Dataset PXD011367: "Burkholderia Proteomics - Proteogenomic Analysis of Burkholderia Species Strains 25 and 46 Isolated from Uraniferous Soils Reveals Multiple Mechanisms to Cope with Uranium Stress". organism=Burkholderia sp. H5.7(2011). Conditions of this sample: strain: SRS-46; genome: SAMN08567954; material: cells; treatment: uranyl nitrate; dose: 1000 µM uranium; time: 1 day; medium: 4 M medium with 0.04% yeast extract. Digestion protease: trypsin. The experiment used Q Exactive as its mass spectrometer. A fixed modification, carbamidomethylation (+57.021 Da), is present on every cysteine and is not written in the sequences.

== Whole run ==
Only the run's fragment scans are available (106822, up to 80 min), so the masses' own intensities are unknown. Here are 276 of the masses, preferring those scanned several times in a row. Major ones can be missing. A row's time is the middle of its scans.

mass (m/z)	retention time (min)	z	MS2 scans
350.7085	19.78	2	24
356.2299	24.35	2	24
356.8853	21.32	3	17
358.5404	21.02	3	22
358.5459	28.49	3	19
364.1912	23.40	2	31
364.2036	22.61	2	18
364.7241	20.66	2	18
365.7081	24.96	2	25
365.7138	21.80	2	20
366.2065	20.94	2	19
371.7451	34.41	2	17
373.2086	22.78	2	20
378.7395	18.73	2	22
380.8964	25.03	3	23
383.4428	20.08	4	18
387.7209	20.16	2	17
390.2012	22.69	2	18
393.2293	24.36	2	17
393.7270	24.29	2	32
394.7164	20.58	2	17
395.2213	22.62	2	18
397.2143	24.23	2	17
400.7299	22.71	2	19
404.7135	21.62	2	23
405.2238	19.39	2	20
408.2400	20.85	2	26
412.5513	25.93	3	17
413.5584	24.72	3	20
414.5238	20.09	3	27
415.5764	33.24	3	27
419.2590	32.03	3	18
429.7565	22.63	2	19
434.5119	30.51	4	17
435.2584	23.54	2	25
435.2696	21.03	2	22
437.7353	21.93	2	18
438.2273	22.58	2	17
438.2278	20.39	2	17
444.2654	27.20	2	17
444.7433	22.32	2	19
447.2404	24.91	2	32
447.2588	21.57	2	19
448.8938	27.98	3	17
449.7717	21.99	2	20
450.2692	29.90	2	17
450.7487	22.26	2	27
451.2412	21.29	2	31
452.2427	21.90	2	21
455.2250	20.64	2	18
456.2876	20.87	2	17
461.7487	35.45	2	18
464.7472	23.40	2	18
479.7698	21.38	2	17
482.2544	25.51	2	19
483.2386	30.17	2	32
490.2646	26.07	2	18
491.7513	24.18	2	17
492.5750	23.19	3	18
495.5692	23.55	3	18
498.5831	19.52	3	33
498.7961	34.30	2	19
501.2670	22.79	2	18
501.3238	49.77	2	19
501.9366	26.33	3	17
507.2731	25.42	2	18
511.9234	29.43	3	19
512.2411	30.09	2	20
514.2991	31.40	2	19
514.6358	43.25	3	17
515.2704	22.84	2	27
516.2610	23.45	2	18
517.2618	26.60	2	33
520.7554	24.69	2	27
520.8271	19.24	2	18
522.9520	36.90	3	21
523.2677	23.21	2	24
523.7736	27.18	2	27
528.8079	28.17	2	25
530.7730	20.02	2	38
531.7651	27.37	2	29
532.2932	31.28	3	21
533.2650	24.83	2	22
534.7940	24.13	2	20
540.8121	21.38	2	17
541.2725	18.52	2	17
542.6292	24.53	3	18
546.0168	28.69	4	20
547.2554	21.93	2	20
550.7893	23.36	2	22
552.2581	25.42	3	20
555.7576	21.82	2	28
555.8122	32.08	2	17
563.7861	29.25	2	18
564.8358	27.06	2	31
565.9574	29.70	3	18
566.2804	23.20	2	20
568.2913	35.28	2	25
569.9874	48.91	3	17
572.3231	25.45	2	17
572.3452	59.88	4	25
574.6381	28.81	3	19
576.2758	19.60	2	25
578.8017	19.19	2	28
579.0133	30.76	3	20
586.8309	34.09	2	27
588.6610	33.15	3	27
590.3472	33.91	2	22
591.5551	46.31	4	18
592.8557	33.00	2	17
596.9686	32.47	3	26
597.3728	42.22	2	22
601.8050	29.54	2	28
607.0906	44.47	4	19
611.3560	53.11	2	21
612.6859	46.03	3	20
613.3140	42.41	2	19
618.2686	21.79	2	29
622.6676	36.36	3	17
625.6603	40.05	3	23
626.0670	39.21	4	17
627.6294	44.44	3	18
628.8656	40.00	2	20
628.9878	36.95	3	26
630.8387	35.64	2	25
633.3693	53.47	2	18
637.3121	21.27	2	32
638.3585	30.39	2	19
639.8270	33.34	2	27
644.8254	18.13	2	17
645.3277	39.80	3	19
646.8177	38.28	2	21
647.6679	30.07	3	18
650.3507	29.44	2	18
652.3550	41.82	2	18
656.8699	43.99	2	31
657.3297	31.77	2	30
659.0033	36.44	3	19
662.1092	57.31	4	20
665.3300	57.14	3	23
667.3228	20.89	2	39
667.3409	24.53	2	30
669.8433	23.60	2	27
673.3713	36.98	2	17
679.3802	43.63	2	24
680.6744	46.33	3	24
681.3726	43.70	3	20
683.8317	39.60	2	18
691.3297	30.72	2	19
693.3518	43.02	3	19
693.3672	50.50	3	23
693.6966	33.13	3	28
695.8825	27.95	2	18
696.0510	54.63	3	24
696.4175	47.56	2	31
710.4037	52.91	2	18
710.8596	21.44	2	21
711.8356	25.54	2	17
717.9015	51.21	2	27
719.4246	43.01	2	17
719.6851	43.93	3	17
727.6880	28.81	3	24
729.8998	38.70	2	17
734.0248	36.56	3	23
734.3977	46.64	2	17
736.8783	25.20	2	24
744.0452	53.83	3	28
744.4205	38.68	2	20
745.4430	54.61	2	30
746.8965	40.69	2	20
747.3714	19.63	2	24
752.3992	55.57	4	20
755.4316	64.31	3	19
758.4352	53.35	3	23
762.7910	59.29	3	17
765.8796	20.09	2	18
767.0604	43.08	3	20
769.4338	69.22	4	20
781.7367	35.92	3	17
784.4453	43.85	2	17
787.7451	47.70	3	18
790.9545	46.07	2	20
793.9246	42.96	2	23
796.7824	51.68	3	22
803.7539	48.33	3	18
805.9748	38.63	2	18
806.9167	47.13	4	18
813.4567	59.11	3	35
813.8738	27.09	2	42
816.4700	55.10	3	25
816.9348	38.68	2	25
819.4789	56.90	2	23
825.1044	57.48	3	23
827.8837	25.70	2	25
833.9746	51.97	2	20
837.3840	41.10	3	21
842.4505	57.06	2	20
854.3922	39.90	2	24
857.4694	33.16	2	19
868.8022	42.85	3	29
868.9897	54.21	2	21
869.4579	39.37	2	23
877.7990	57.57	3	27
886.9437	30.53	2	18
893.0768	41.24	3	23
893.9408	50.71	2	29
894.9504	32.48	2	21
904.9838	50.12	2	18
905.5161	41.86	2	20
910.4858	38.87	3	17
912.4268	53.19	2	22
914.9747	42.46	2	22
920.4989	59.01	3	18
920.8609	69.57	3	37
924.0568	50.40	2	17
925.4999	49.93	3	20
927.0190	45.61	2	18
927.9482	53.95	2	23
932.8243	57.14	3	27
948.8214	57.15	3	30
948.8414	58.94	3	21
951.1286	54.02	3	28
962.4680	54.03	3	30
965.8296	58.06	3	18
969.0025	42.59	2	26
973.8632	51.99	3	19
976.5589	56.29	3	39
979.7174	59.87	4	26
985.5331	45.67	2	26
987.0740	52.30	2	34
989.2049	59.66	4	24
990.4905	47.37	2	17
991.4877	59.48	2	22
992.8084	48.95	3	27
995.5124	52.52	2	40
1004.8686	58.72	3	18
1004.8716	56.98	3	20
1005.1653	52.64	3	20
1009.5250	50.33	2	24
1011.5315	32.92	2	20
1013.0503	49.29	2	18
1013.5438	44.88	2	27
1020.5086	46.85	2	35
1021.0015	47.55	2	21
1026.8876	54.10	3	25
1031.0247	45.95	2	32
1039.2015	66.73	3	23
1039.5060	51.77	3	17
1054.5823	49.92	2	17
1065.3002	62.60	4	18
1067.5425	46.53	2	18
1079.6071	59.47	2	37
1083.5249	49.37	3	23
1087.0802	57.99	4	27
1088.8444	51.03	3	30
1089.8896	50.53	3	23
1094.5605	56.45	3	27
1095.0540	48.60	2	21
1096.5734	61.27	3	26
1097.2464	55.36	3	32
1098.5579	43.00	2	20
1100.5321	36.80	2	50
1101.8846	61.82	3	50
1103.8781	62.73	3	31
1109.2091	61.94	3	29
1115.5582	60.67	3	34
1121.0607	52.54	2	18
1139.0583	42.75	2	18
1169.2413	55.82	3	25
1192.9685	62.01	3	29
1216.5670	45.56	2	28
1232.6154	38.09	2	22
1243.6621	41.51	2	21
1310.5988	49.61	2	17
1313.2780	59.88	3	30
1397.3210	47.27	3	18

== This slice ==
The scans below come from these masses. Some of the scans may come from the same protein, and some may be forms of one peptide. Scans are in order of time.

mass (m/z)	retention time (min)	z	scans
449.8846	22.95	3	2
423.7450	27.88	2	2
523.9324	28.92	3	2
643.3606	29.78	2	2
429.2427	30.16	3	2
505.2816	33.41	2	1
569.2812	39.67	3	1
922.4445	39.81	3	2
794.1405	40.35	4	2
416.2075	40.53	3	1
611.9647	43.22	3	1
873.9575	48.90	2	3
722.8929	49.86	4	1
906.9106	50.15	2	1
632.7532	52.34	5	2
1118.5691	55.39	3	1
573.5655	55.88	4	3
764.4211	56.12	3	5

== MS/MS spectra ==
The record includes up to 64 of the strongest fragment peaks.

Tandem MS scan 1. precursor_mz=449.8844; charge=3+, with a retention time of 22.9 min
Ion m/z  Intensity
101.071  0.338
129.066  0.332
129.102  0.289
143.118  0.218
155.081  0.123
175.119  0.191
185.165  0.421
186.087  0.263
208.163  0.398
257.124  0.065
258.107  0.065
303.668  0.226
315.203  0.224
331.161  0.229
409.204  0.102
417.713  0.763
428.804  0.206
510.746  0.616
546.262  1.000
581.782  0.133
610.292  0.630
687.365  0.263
Candidates:
#1 GAGAAGEPGERYGR (90%)
Marked peaks: a2+ = 101.071; b2+ = 129.066; int. PG = 155.081; y1+ = 175.119; b3+ = 186.087; b4+ = 257.124; int. AGE = 258.107; y7-NH3++ = 409.204; y7++ = 417.713; y9++ = 510.746; y10++ = 546.262; y11++ = 581.782; y12++ = 610.292

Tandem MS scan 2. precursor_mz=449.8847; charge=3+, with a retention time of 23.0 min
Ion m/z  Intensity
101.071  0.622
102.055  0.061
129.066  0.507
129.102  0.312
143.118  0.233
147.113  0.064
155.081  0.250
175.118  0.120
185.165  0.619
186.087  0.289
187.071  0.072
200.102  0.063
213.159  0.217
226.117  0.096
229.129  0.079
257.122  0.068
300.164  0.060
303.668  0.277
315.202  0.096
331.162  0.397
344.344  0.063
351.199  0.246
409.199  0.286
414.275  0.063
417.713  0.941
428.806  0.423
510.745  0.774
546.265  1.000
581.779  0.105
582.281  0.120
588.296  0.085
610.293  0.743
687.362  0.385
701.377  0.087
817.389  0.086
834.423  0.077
Same precursor as scan 1 and at about the same time. Shared peaks include that scan's b3+, b4+, y1+, y7++, y9++, y10++, y11++ and y12++.
Candidates:
#1 GAGAAGEPGERYGR (90%)
Marked peaks: a2+ = 101.071; imm E = 102.055; b2+ = 129.066; int. PG = 155.081; y1+ = 175.118; b3+ = 186.087; int. GE = 187.071; int. AGA = 200.102; a4+ = 229.129; b4+ = 257.122; y7-NH3++ = 409.199; y7++ = 417.713; y9++ = 510.745; y10++ = 546.265; y11++ = 581.779; y11++ iso1 = 582.281; y12++ = 610.293; y7-NH3+ = 817.389; y7+ = 834.423

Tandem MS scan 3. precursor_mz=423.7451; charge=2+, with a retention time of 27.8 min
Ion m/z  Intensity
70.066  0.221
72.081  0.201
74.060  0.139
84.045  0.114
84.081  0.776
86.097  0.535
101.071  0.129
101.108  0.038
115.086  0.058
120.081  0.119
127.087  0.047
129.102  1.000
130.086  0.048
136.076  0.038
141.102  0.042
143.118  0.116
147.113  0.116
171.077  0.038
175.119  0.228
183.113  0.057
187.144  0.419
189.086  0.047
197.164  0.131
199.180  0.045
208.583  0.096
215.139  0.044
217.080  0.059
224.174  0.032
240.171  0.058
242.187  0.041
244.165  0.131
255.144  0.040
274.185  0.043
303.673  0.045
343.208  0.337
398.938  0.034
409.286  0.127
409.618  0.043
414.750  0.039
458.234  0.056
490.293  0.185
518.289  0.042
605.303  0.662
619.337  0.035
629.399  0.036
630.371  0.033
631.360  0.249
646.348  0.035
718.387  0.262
Candidates:
#1 KIFDAPR (99%)
Marked peaks: imm P = 70.066; imm K-NH3 = 84.081; imm L/I = 86.097; a1+ = 101.108; imm F = 120.081; y1+ = 175.119; b2-H2O+ = 224.174; b2+ = 242.187; y2-NH3+ = 255.144; y3+ = 343.208; y4+ = 458.234; y5+ = 605.303; y6+ = 718.387

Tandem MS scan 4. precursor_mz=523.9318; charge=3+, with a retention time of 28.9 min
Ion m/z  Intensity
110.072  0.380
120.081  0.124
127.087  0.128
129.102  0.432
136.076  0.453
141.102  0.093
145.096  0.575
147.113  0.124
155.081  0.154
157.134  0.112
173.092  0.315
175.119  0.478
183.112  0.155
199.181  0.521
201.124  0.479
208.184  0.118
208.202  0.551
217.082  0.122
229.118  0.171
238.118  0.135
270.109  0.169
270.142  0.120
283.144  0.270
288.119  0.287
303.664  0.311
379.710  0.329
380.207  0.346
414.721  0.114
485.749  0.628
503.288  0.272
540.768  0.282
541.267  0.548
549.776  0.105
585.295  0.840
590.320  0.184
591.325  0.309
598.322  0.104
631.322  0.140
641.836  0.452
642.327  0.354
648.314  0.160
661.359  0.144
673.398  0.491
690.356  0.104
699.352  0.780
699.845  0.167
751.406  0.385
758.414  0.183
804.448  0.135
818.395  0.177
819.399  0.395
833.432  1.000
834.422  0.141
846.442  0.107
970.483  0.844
Candidates:
#1 ATDIAQHCGLTQVR (99%)
Marked peaks: imm H = 110.072; a2+ = 145.096; b2-H2O+ = 155.081; b2+ = 173.092; y1+ = 175.119; int. DI-CO = 201.124; int. TD = 217.082; int. DI = 229.118; b3-H2O+ = 270.109; b3+ = 288.119; y8++ = 485.749; y4+ = 503.288; y9-H2O++ = 540.768; y9-NH3++ = 541.267; y9++ = 549.776; y10++ = 585.295; y11++ = 641.836; y6+ = 673.398; y12++ = 699.352; y7+ = 833.432; y8+ = 970.483

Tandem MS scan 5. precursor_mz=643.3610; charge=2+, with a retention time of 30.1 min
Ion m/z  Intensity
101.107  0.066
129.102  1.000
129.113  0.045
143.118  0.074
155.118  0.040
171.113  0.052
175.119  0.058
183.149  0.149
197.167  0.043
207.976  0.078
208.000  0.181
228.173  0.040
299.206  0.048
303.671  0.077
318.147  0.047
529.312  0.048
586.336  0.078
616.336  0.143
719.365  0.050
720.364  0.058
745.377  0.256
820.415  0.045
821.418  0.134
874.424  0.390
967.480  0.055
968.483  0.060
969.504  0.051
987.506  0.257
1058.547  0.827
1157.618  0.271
Candidates:
#1 KVALEESGLSPR (99%)
Marked peaks: a1+ = 101.107; imm R = 129.113; int. VA-CO = 143.118; int. VA = 171.113; y1+ = 175.119; b2+ = 228.173; b3+ = 299.206; y5+ = 529.312; y6+ = 616.336; y7+ = 745.377; y8+ = 874.424; y9-H2O+ = 969.504; y9+ = 987.506; y10+ = 1058.547; y11+ = 1157.618

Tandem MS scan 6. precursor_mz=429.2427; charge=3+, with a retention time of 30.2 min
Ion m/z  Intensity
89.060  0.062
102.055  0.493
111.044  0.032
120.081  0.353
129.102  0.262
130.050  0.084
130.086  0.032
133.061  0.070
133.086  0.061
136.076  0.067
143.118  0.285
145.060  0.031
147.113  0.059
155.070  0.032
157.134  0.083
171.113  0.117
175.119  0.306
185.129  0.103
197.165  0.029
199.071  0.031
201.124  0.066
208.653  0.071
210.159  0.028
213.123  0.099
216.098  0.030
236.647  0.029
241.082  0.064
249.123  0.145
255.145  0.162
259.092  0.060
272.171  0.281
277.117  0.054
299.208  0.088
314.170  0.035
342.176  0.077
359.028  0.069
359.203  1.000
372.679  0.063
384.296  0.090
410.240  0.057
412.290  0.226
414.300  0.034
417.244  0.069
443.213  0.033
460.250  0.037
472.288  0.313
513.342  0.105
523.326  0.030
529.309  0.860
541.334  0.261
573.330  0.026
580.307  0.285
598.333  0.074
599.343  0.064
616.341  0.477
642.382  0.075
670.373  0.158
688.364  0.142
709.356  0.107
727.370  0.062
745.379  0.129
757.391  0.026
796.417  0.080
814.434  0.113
Same neutral mass as scan 5, at another charge and at about the same time. Recurring here: that scan's b3+, y1+, y5+, y6+ and y7+.
Candidates:
#1 KVALEESGLSPR (99%)
Marked peaks: imm E = 102.055; int. VA-CO = 143.118; int. SG = 145.060; int. AL-CO = 157.134; int. VA = 171.113; y1+ = 175.119; int. AL = 185.129; int. LS = 201.124; b2-H2O+ = 210.159; y4++ = 236.647; int. EE-H2O = 241.082; y2-NH3+ = 255.145; int. EE = 259.092; y2+ = 272.171; b3+ = 299.208; int. ALE = 314.170; y3-NH3+ = 342.176; y3+ = 359.203; a4+ = 384.296; b4+ = 412.290; int. ALEE = 443.213; y4+ = 472.288; a5+ = 513.342; b5-H2O+ = 523.326; y5+ = 529.309; b5+ = 541.334; y6-H2O+ = 598.333; y6+ = 616.341; a6+ = 642.382; b6+ = 670.373; y7-H2O+ = 727.370; y7+ = 745.379; b8-H2O+ = 796.417; b8+ = 814.434

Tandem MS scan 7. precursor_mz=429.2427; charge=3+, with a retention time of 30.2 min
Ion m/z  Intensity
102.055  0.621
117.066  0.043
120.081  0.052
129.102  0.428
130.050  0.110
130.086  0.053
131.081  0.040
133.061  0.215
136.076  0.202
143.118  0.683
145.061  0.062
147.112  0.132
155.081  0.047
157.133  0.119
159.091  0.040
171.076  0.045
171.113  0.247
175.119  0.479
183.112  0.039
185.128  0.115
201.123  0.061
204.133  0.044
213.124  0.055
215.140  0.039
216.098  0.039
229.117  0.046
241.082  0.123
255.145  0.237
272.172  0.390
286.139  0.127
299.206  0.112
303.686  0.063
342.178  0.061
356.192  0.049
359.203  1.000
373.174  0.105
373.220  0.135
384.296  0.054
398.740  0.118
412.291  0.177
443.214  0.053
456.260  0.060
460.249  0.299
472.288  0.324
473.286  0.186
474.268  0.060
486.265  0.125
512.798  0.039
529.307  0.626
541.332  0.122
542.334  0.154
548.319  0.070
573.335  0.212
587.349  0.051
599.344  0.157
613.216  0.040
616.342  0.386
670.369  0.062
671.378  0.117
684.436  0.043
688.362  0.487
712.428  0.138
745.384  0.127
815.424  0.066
The same precursor as scan 6 and at about the same time. The peaks in common include that scan's b6+, y1+, y2+, y3+, y4+, y5+, y6+ and y7+.
Candidates:
#1 KVALEESGLSPR (99%)
Marked peaks: imm E = 102.055; y1+ = 175.119; y2-NH3+ = 255.145; y2+ = 272.172; b3+ = 299.206; y3-NH3+ = 342.178; y3+ = 359.203; a4+ = 384.296; b4+ = 412.291; int. ALEE = 443.214; y4+ = 472.288; y5+ = 529.307; b5+ = 541.332; y6+ = 616.342; b6+ = 670.369; y7+ = 745.384

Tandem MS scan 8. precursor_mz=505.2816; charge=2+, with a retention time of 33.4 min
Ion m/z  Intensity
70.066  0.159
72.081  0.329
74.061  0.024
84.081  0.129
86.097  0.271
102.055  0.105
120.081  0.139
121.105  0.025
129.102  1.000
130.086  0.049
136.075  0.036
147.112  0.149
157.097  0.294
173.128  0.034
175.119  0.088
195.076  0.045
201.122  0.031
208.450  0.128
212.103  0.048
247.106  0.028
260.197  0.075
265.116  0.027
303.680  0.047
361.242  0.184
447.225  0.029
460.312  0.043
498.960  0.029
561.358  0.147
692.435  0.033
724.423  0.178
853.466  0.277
Candidates:
#1 GVEYTVTLK (99%)
Marked peaks: imm V = 72.081; imm T = 74.061; imm K-NH3 = 84.081; imm L/I = 86.097; imm E = 102.055; a2+ = 129.102; y1-NH3+ = 130.086; imm Y = 136.075; y1+ = 147.112; b2+ = 157.097; int. TV-CO = 173.128; int. TV = 201.122; int. YT-H2O = 247.106; y2+ = 260.197; int. YT = 265.116; y3+ = 361.242; y4+ = 460.312; y5+ = 561.358; y6+ = 724.423; y7+ = 853.466

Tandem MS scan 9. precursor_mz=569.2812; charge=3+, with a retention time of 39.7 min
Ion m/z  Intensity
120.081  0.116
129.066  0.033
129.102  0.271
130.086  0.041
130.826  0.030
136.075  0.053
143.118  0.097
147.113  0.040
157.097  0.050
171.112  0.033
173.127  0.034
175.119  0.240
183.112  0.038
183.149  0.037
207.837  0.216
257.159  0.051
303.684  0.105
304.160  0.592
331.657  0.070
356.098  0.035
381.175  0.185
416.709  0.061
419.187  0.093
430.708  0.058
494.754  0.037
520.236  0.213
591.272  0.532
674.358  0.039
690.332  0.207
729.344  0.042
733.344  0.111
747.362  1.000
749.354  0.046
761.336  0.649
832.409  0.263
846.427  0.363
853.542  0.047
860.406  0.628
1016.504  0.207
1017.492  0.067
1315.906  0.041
Candidates:
#1 ERCPFAVVGVATDER (99%)
Marked peaks: imm F = 120.081; int. VG-CO = 129.102; int. AV-CO = 143.118; int. VG = 157.097; int. AV = 171.112; y1+ = 175.119; y2+ = 304.160; b6++ = 381.175; y3+ = 419.187; b7++ = 430.708; y4+ = 520.236; y5+ = 591.272; y6+ = 690.332; y7-H2O+ = 729.344; a6+ = 733.344; y7+ = 747.362; b6+ = 761.336; a7+ = 832.409; y8+ = 846.427; b7+ = 860.406; b9+ = 1016.504

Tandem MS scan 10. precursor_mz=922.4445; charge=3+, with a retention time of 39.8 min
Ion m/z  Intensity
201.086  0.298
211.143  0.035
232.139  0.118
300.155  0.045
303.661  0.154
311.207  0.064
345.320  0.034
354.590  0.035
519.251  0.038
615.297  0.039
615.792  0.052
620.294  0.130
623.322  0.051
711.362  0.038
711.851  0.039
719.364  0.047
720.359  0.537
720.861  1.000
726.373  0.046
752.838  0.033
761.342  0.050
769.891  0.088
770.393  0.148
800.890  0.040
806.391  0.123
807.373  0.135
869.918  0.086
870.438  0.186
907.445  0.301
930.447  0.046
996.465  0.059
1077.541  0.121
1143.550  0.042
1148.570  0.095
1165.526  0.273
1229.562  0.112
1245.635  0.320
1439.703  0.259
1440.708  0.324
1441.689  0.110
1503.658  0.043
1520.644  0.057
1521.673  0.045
Candidates:
#1 GEATERYPFNPNGSPAGITSVTTADGR (90%)
Marked peaks: y2+ = 232.139; y5+ = 519.251; y6+ = 620.294; y13++ = 623.322; y7+ = 719.364; y17++ = 800.890; y8+ = 806.391; b7+ = 807.373; y9+ = 907.445; y11+ = 1077.541; y12+ = 1148.570; b10+ = 1165.526; y13+ = 1245.635; b14-NH3+ = 1503.658; b14+ = 1520.644

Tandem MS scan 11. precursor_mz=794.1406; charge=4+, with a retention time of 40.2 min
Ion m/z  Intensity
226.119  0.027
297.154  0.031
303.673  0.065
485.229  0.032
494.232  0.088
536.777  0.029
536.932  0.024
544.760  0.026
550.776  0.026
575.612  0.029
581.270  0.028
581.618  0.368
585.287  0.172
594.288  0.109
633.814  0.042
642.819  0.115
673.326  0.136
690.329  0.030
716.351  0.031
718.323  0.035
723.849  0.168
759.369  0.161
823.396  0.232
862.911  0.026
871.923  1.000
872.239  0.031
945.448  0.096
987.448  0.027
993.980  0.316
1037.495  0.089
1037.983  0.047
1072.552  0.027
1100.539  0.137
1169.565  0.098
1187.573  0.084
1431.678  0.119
Candidates:
#1 VETHNHPTAISPFPGAATGAGGEIRDEGATGR (90%)
Marked peaks: int. PGA = 226.119; int. PGAA = 297.154; b9-H2O++ = 485.229; b9++ = 494.232; b10++ = 550.776; b5+ = 581.270; y19+++ = 581.618; b11-H2O++ = 585.287; b11++ = 594.288; b12-H2O++ = 633.814; b12++ = 642.819; y14++ = 673.326; a6+ = 690.329; b13++ = 716.351; b6+ = 718.323; y15++ = 723.849; y16++ = 759.369; y18++ = 823.396; y19-H2O++ = 862.911; y19++ = 871.923; y20++ = 945.448; b9+ = 987.448; y21++ = 993.980; y22++ = 1037.495; a10+ = 1072.552; b10+ = 1100.539; b11-H2O+ = 1169.565; b11+ = 1187.573; b13+ = 1431.678

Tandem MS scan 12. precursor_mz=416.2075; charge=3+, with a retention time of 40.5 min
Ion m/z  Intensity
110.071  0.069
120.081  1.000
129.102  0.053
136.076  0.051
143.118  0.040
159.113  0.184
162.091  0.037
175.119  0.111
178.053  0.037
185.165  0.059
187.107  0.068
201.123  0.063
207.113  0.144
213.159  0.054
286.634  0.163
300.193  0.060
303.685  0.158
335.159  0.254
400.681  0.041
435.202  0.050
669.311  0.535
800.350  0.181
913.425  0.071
Candidates:
#1 FSVLMPHMER (99%)
Marked peaks: imm H = 110.071; imm F = 120.081; int. SV-CO = 159.113; y1+ = 175.119; int. VL-CO = 185.165; int. SV = 187.107; a2+ = 207.113; int. VL = 213.159; y4++ = 286.634; int. SVL = 300.193; y5++ = 335.159; y6++ = 400.681; y3+ = 435.202; y5+ = 669.311; y6+ = 800.350; y7+ = 913.425

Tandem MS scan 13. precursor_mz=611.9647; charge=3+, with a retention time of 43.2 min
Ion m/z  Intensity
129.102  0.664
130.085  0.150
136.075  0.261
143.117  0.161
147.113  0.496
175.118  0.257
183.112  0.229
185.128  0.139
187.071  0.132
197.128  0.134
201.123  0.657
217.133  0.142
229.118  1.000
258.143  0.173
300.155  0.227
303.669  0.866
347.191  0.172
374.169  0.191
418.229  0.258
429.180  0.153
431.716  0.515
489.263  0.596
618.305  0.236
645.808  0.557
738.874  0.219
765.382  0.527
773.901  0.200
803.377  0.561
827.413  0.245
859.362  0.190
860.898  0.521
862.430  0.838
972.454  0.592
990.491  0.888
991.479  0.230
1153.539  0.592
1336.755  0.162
Candidates:
#1 IDALMHYGAPFEAAAEK (99%)
Marked peaks: y1-H2O+ = 129.102; y1-NH3+ = 130.085; imm Y = 136.075; y1+ = 147.113; int. AL = 185.128; int. DA = 187.071; a2+ = 201.123; b2+ = 229.118; y2-H2O+ = 258.143; b3+ = 300.155; y3+ = 347.191; int. PFE = 374.169; y4+ = 418.229; y8++ = 431.716; y5+ = 489.263; y6+ = 618.305; y12++ = 645.808; y7+ = 765.382; y15++ = 803.377; y16++ = 860.898; y8+ = 862.430; b9+ = 972.454; y10+ = 990.491; y11+ = 1153.539

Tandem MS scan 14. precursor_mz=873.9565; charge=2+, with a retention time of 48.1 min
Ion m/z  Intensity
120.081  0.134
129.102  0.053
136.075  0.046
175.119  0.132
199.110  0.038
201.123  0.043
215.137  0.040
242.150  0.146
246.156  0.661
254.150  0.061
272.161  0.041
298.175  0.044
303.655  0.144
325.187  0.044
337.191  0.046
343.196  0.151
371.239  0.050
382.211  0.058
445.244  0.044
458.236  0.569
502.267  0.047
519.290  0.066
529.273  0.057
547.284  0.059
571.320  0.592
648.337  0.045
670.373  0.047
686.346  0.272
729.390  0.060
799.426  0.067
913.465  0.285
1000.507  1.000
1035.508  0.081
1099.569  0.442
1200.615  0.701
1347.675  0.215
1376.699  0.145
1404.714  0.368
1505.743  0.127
Candidates:
#1 AGLTGFTVSNLDLPDAR (99%)
Marked peaks: imm F = 120.081; y1+ = 175.119; int. TV = 201.123; int. LT = 215.137; b3+ = 242.150; y2+ = 246.156; int. GLT-H2O = 254.150; int. GLT = 272.161; b4-H2O+ = 325.187; b4+ = 343.196; b5-H2O+ = 382.211; y4+ = 458.236; a6+ = 519.290; b6-H2O+ = 529.273; b6+ = 547.284; y5+ = 571.320; b7+ = 648.337; y6+ = 686.346; b8-H2O+ = 729.390; y7+ = 799.426; y8+ = 913.465; y9+ = 1000.507; y10+ = 1099.569; y11+ = 1200.615; y12+ = 1347.675; y13+ = 1404.714; y14+ = 1505.743

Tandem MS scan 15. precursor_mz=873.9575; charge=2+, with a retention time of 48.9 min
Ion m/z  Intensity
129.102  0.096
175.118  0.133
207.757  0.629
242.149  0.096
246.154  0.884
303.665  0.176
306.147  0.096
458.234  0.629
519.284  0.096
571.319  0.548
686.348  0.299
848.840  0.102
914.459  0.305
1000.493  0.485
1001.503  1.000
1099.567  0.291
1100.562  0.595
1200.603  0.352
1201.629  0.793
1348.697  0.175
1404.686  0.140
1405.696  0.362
The same precursor as scan 14. Shared peaks include that scan's y2+, y4+, y5+, y6+, y9+, y10+, y11+ and y13+.
Candidates:
#1 AGLTGFTVSNLDLPDAR (99%)
Marked peaks: y1+ = 175.118; b3+ = 242.149; y2+ = 246.154; y4+ = 458.234; y5+ = 571.319; y6+ = 686.348; y9+ = 1000.493; y10+ = 1099.567; y11+ = 1200.603; y13+ = 1404.686

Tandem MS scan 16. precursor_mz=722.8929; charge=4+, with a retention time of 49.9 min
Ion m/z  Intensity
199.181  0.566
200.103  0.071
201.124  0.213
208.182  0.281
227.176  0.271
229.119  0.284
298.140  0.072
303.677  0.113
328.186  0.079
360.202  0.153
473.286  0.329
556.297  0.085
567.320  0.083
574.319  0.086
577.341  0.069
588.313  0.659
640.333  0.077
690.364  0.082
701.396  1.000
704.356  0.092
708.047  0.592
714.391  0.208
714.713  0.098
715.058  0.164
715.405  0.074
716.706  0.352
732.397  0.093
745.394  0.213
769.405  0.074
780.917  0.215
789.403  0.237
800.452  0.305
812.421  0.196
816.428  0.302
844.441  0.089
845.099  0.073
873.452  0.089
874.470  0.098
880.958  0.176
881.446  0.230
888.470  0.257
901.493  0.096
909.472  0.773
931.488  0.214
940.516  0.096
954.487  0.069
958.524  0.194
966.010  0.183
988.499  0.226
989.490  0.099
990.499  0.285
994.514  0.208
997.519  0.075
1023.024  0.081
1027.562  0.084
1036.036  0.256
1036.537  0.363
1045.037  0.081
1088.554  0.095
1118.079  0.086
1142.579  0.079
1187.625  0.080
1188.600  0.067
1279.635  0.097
Candidates:
#1 YRDLLAAQPNHPLAAEGLGTVLDLQGR (99%)
Marked peaks: int. LL-CO = 199.181; int. AQ = 200.103; int. LL = 227.176; int. DL = 229.119; int. VLD = 328.186; y3+ = 360.202; y4+ = 473.286; y11-NH3++ = 556.297; y5+ = 588.313; b11++ = 640.333; y6+ = 701.396; b6-H2O+ = 714.391; b6+ = 732.397; b13++ = 745.394; b14++ = 780.917; y7+ = 800.452; b15++ = 816.428; b16++ = 880.958; y8+ = 901.493; b17++ = 909.472; b8+ = 931.488; y9-H2O+ = 940.516; y9+ = 958.524; b18++ = 966.010; b19++ = 994.514; b20-H2O++ = 1036.036; b20-NH3++ = 1036.537; b20++ = 1045.037; b10+ = 1142.579; b11+ = 1279.635

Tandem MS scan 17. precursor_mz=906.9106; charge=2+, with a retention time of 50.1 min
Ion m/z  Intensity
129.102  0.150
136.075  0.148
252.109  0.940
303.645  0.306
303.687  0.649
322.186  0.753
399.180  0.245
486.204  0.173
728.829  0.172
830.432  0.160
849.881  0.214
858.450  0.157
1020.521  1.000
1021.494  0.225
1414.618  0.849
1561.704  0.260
Candidates:
#1 (carb)-AHFSCFPGASALSDFR (40%)
Marked peaks: b2+ = 252.109; y2+ = 322.186; b3+ = 399.180; b4+ = 486.204; y15++ = 849.881; y10+ = 1020.521; y13+ = 1414.618; y14+ = 1561.704

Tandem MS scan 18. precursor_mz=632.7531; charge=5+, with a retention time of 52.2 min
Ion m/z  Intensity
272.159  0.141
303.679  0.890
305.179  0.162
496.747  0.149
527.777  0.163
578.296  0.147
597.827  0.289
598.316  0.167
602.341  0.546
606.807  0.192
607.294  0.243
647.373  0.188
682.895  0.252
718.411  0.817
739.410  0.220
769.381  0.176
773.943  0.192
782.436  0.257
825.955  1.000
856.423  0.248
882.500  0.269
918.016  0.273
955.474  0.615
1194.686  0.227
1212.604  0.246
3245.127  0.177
Candidates:
#1 VSTERAPVDVTGVALAQVAVDVLKHPTVASK selected as M+2 (50%)
#2 VSTERAPVDVTGVALAQ(deam)VAVDVLKHPTVASK selected as M+1 (40%)
Marked peaks for the leading candidate: int. TVA = 272.159; y3+ = 305.179; b10++ = 527.777; b11++ = 578.296; y6+ = 602.341; b12++ = 606.807; y12++ = 647.373; y13++ = 682.895; y7+ = 739.410; b9+ = 955.474; y11+ = 1194.686; b12+ = 1212.604

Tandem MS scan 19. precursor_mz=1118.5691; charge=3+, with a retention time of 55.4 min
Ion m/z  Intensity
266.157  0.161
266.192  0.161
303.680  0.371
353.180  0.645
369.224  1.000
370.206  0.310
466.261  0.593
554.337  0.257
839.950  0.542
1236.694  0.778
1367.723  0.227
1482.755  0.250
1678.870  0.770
Candidates:
#1 QLRLVDDQATGADEYPVDMPMEVLLGKPPR (60%)
Marked peaks: y3+ = 369.224; y5+ = 554.337; y15++ = 839.950; y11+ = 1236.694; y12+ = 1367.723; y13+ = 1482.755; y15+ = 1678.870

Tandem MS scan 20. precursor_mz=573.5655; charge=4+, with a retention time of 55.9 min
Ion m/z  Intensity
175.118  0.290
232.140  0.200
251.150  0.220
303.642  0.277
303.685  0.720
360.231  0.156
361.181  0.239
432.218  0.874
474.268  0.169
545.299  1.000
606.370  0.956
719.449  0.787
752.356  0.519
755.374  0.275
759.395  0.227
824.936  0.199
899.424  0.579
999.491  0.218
Candidates:
#1 HLFDELPAKPLATVDVLAQ(deam)GR (90%)
Marked peaks: y1+ = 175.118; y2+ = 232.140; b2+ = 251.150; y3+ = 361.181; y4+ = 432.218; y5+ = 545.299; b6+ = 755.374; y7+ = 759.395

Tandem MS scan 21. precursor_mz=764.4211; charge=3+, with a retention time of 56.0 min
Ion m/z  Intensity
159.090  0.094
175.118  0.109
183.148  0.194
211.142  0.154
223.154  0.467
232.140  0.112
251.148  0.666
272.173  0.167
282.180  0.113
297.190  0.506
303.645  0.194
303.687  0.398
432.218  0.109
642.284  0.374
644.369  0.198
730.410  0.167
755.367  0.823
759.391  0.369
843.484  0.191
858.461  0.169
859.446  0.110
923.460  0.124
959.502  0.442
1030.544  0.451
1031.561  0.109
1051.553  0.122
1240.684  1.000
The same neutral mass as scan 20, in a different charge state and at about the same time. The peaks in common include that scan's b2+, b6+, y1+, y2+, y4+ and y7+.
Candidates:
#1 HLFDELPAKPLATVDVLAQ(deam)GR (95%)
Marked peaks: y1+ = 175.118; int. LP-CO = 183.148; int. LP = 211.142; a2+ = 223.154; y2+ = 232.140; b2+ = 251.148; int. LPA = 282.180; int. PAK = 297.190; y4+ = 432.218; b5+ = 642.284; y6+ = 644.369; b6+ = 755.367; y7+ = 759.391; y8+ = 858.461; b8+ = 923.460; y9+ = 959.502; y10+ = 1030.544; b9+ = 1051.553; y12+ = 1240.684

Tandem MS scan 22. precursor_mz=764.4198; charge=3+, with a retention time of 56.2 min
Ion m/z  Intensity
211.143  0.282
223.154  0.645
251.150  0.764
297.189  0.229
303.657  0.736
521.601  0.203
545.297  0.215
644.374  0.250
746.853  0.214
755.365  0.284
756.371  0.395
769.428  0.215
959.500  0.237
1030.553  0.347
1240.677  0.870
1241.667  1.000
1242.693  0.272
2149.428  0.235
The same precursor as scan 21 and at about the same time. Recurring here: scan 21's b2+, b6+, y6+, y9+, y10+ and y12+.
Candidates:
#1 HLFDELPAKPLATVDVLAQ(deam)GR (85%)
Marked peaks: int. LP = 211.143; a2+ = 223.154; b2+ = 251.150; int. PAK = 297.189; y5+ = 545.297; y6+ = 644.374; b6+ = 755.365; y9+ = 959.500; y10+ = 1030.553; y12+ = 1240.677

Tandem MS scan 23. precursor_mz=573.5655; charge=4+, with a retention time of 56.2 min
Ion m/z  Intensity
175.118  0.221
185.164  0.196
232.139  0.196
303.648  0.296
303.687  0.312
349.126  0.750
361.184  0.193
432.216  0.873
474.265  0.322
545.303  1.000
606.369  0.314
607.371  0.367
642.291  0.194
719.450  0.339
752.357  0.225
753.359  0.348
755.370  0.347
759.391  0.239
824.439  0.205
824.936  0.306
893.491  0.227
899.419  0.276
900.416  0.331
The same precursor as scan 20 and at about the same time. Shared peaks include scan 20's b6+, y1+, y2+, y3+, y4+, y5+ and y7+.
Candidates:
#1 HLFDELPAKPLATVDVLAQ(deam)GR (90%)
Marked peaks: y1+ = 175.118; y2+ = 232.139; y3+ = 361.184; y4+ = 432.216; y5+ = 545.303; b5+ = 642.291; b6+ = 755.370; y7+ = 759.391; b15++ = 824.439; b15++ iso1 = 824.936

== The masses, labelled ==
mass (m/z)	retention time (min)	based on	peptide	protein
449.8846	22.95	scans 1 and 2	GAGAAGEPGERYGR	purL
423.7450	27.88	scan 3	KIFDAPR	a variant or close relative of purL
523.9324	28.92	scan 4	ATDIAQHCGLTQVR	a variant or close relative of purL
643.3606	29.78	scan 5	KVALEESGLSPR	purL
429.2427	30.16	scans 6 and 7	KVALEESGLSPR	purL
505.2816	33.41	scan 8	GVEYTVTLK	purL
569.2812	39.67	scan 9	ERCPFAVVGVATDER	a variant or close relative of purL
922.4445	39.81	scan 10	GEATERYPFNPNGSPAGITSVTTADGR	a variant or close relative of purL
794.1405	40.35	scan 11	VETHNHPTAISPFPGAATGAGGEIRDEGATGR	purL
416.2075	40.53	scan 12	FSVLMPHMER	a variant or close relative of purL
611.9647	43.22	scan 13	IDALMHYGAPFEAAAEK	a variant or close relative of purL
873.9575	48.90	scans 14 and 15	AGLTGFTVSNLDLPDAR	purL
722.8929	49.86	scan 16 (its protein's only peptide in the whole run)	YRDLLAAQPNHPLAAEGLGTVLDLQGR	Tetratricopeptide repeat protein (A0A8I1DNE7) (rests on one peptide)
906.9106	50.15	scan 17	(carb)-AHFSCFPGASALSDFR (only a guess)	purL, if the peptide is right
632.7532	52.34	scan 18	VSTERAPVDVTGVALAQVAVDVLKHPTVASK selected as M+2 (uncertain)	purL
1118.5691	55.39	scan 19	QLRLVDDQATGADEYPVDMPMEVLLGKPPR (uncertain)	purL, if the peptide is right
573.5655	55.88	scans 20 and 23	HLFDELPAKPLATVDVLAQ(deam)GR	purL
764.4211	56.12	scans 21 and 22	HLFDELPAKPLATVDVLAQ(deam)GR	purL

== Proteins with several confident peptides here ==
- Scans 1, 2, 3, 4, 5, 6, 7, 8, 9, 10, 11, 12, 13, 14, 15, 18, 20, 21, 22 and 23: 13 peptides of Phosphoribosylformylglycinamidine synthase (purL, A0A107FEH9, Burkholderia ubonensis) or of its close relatives. Scans 17 and 19 may belong here too.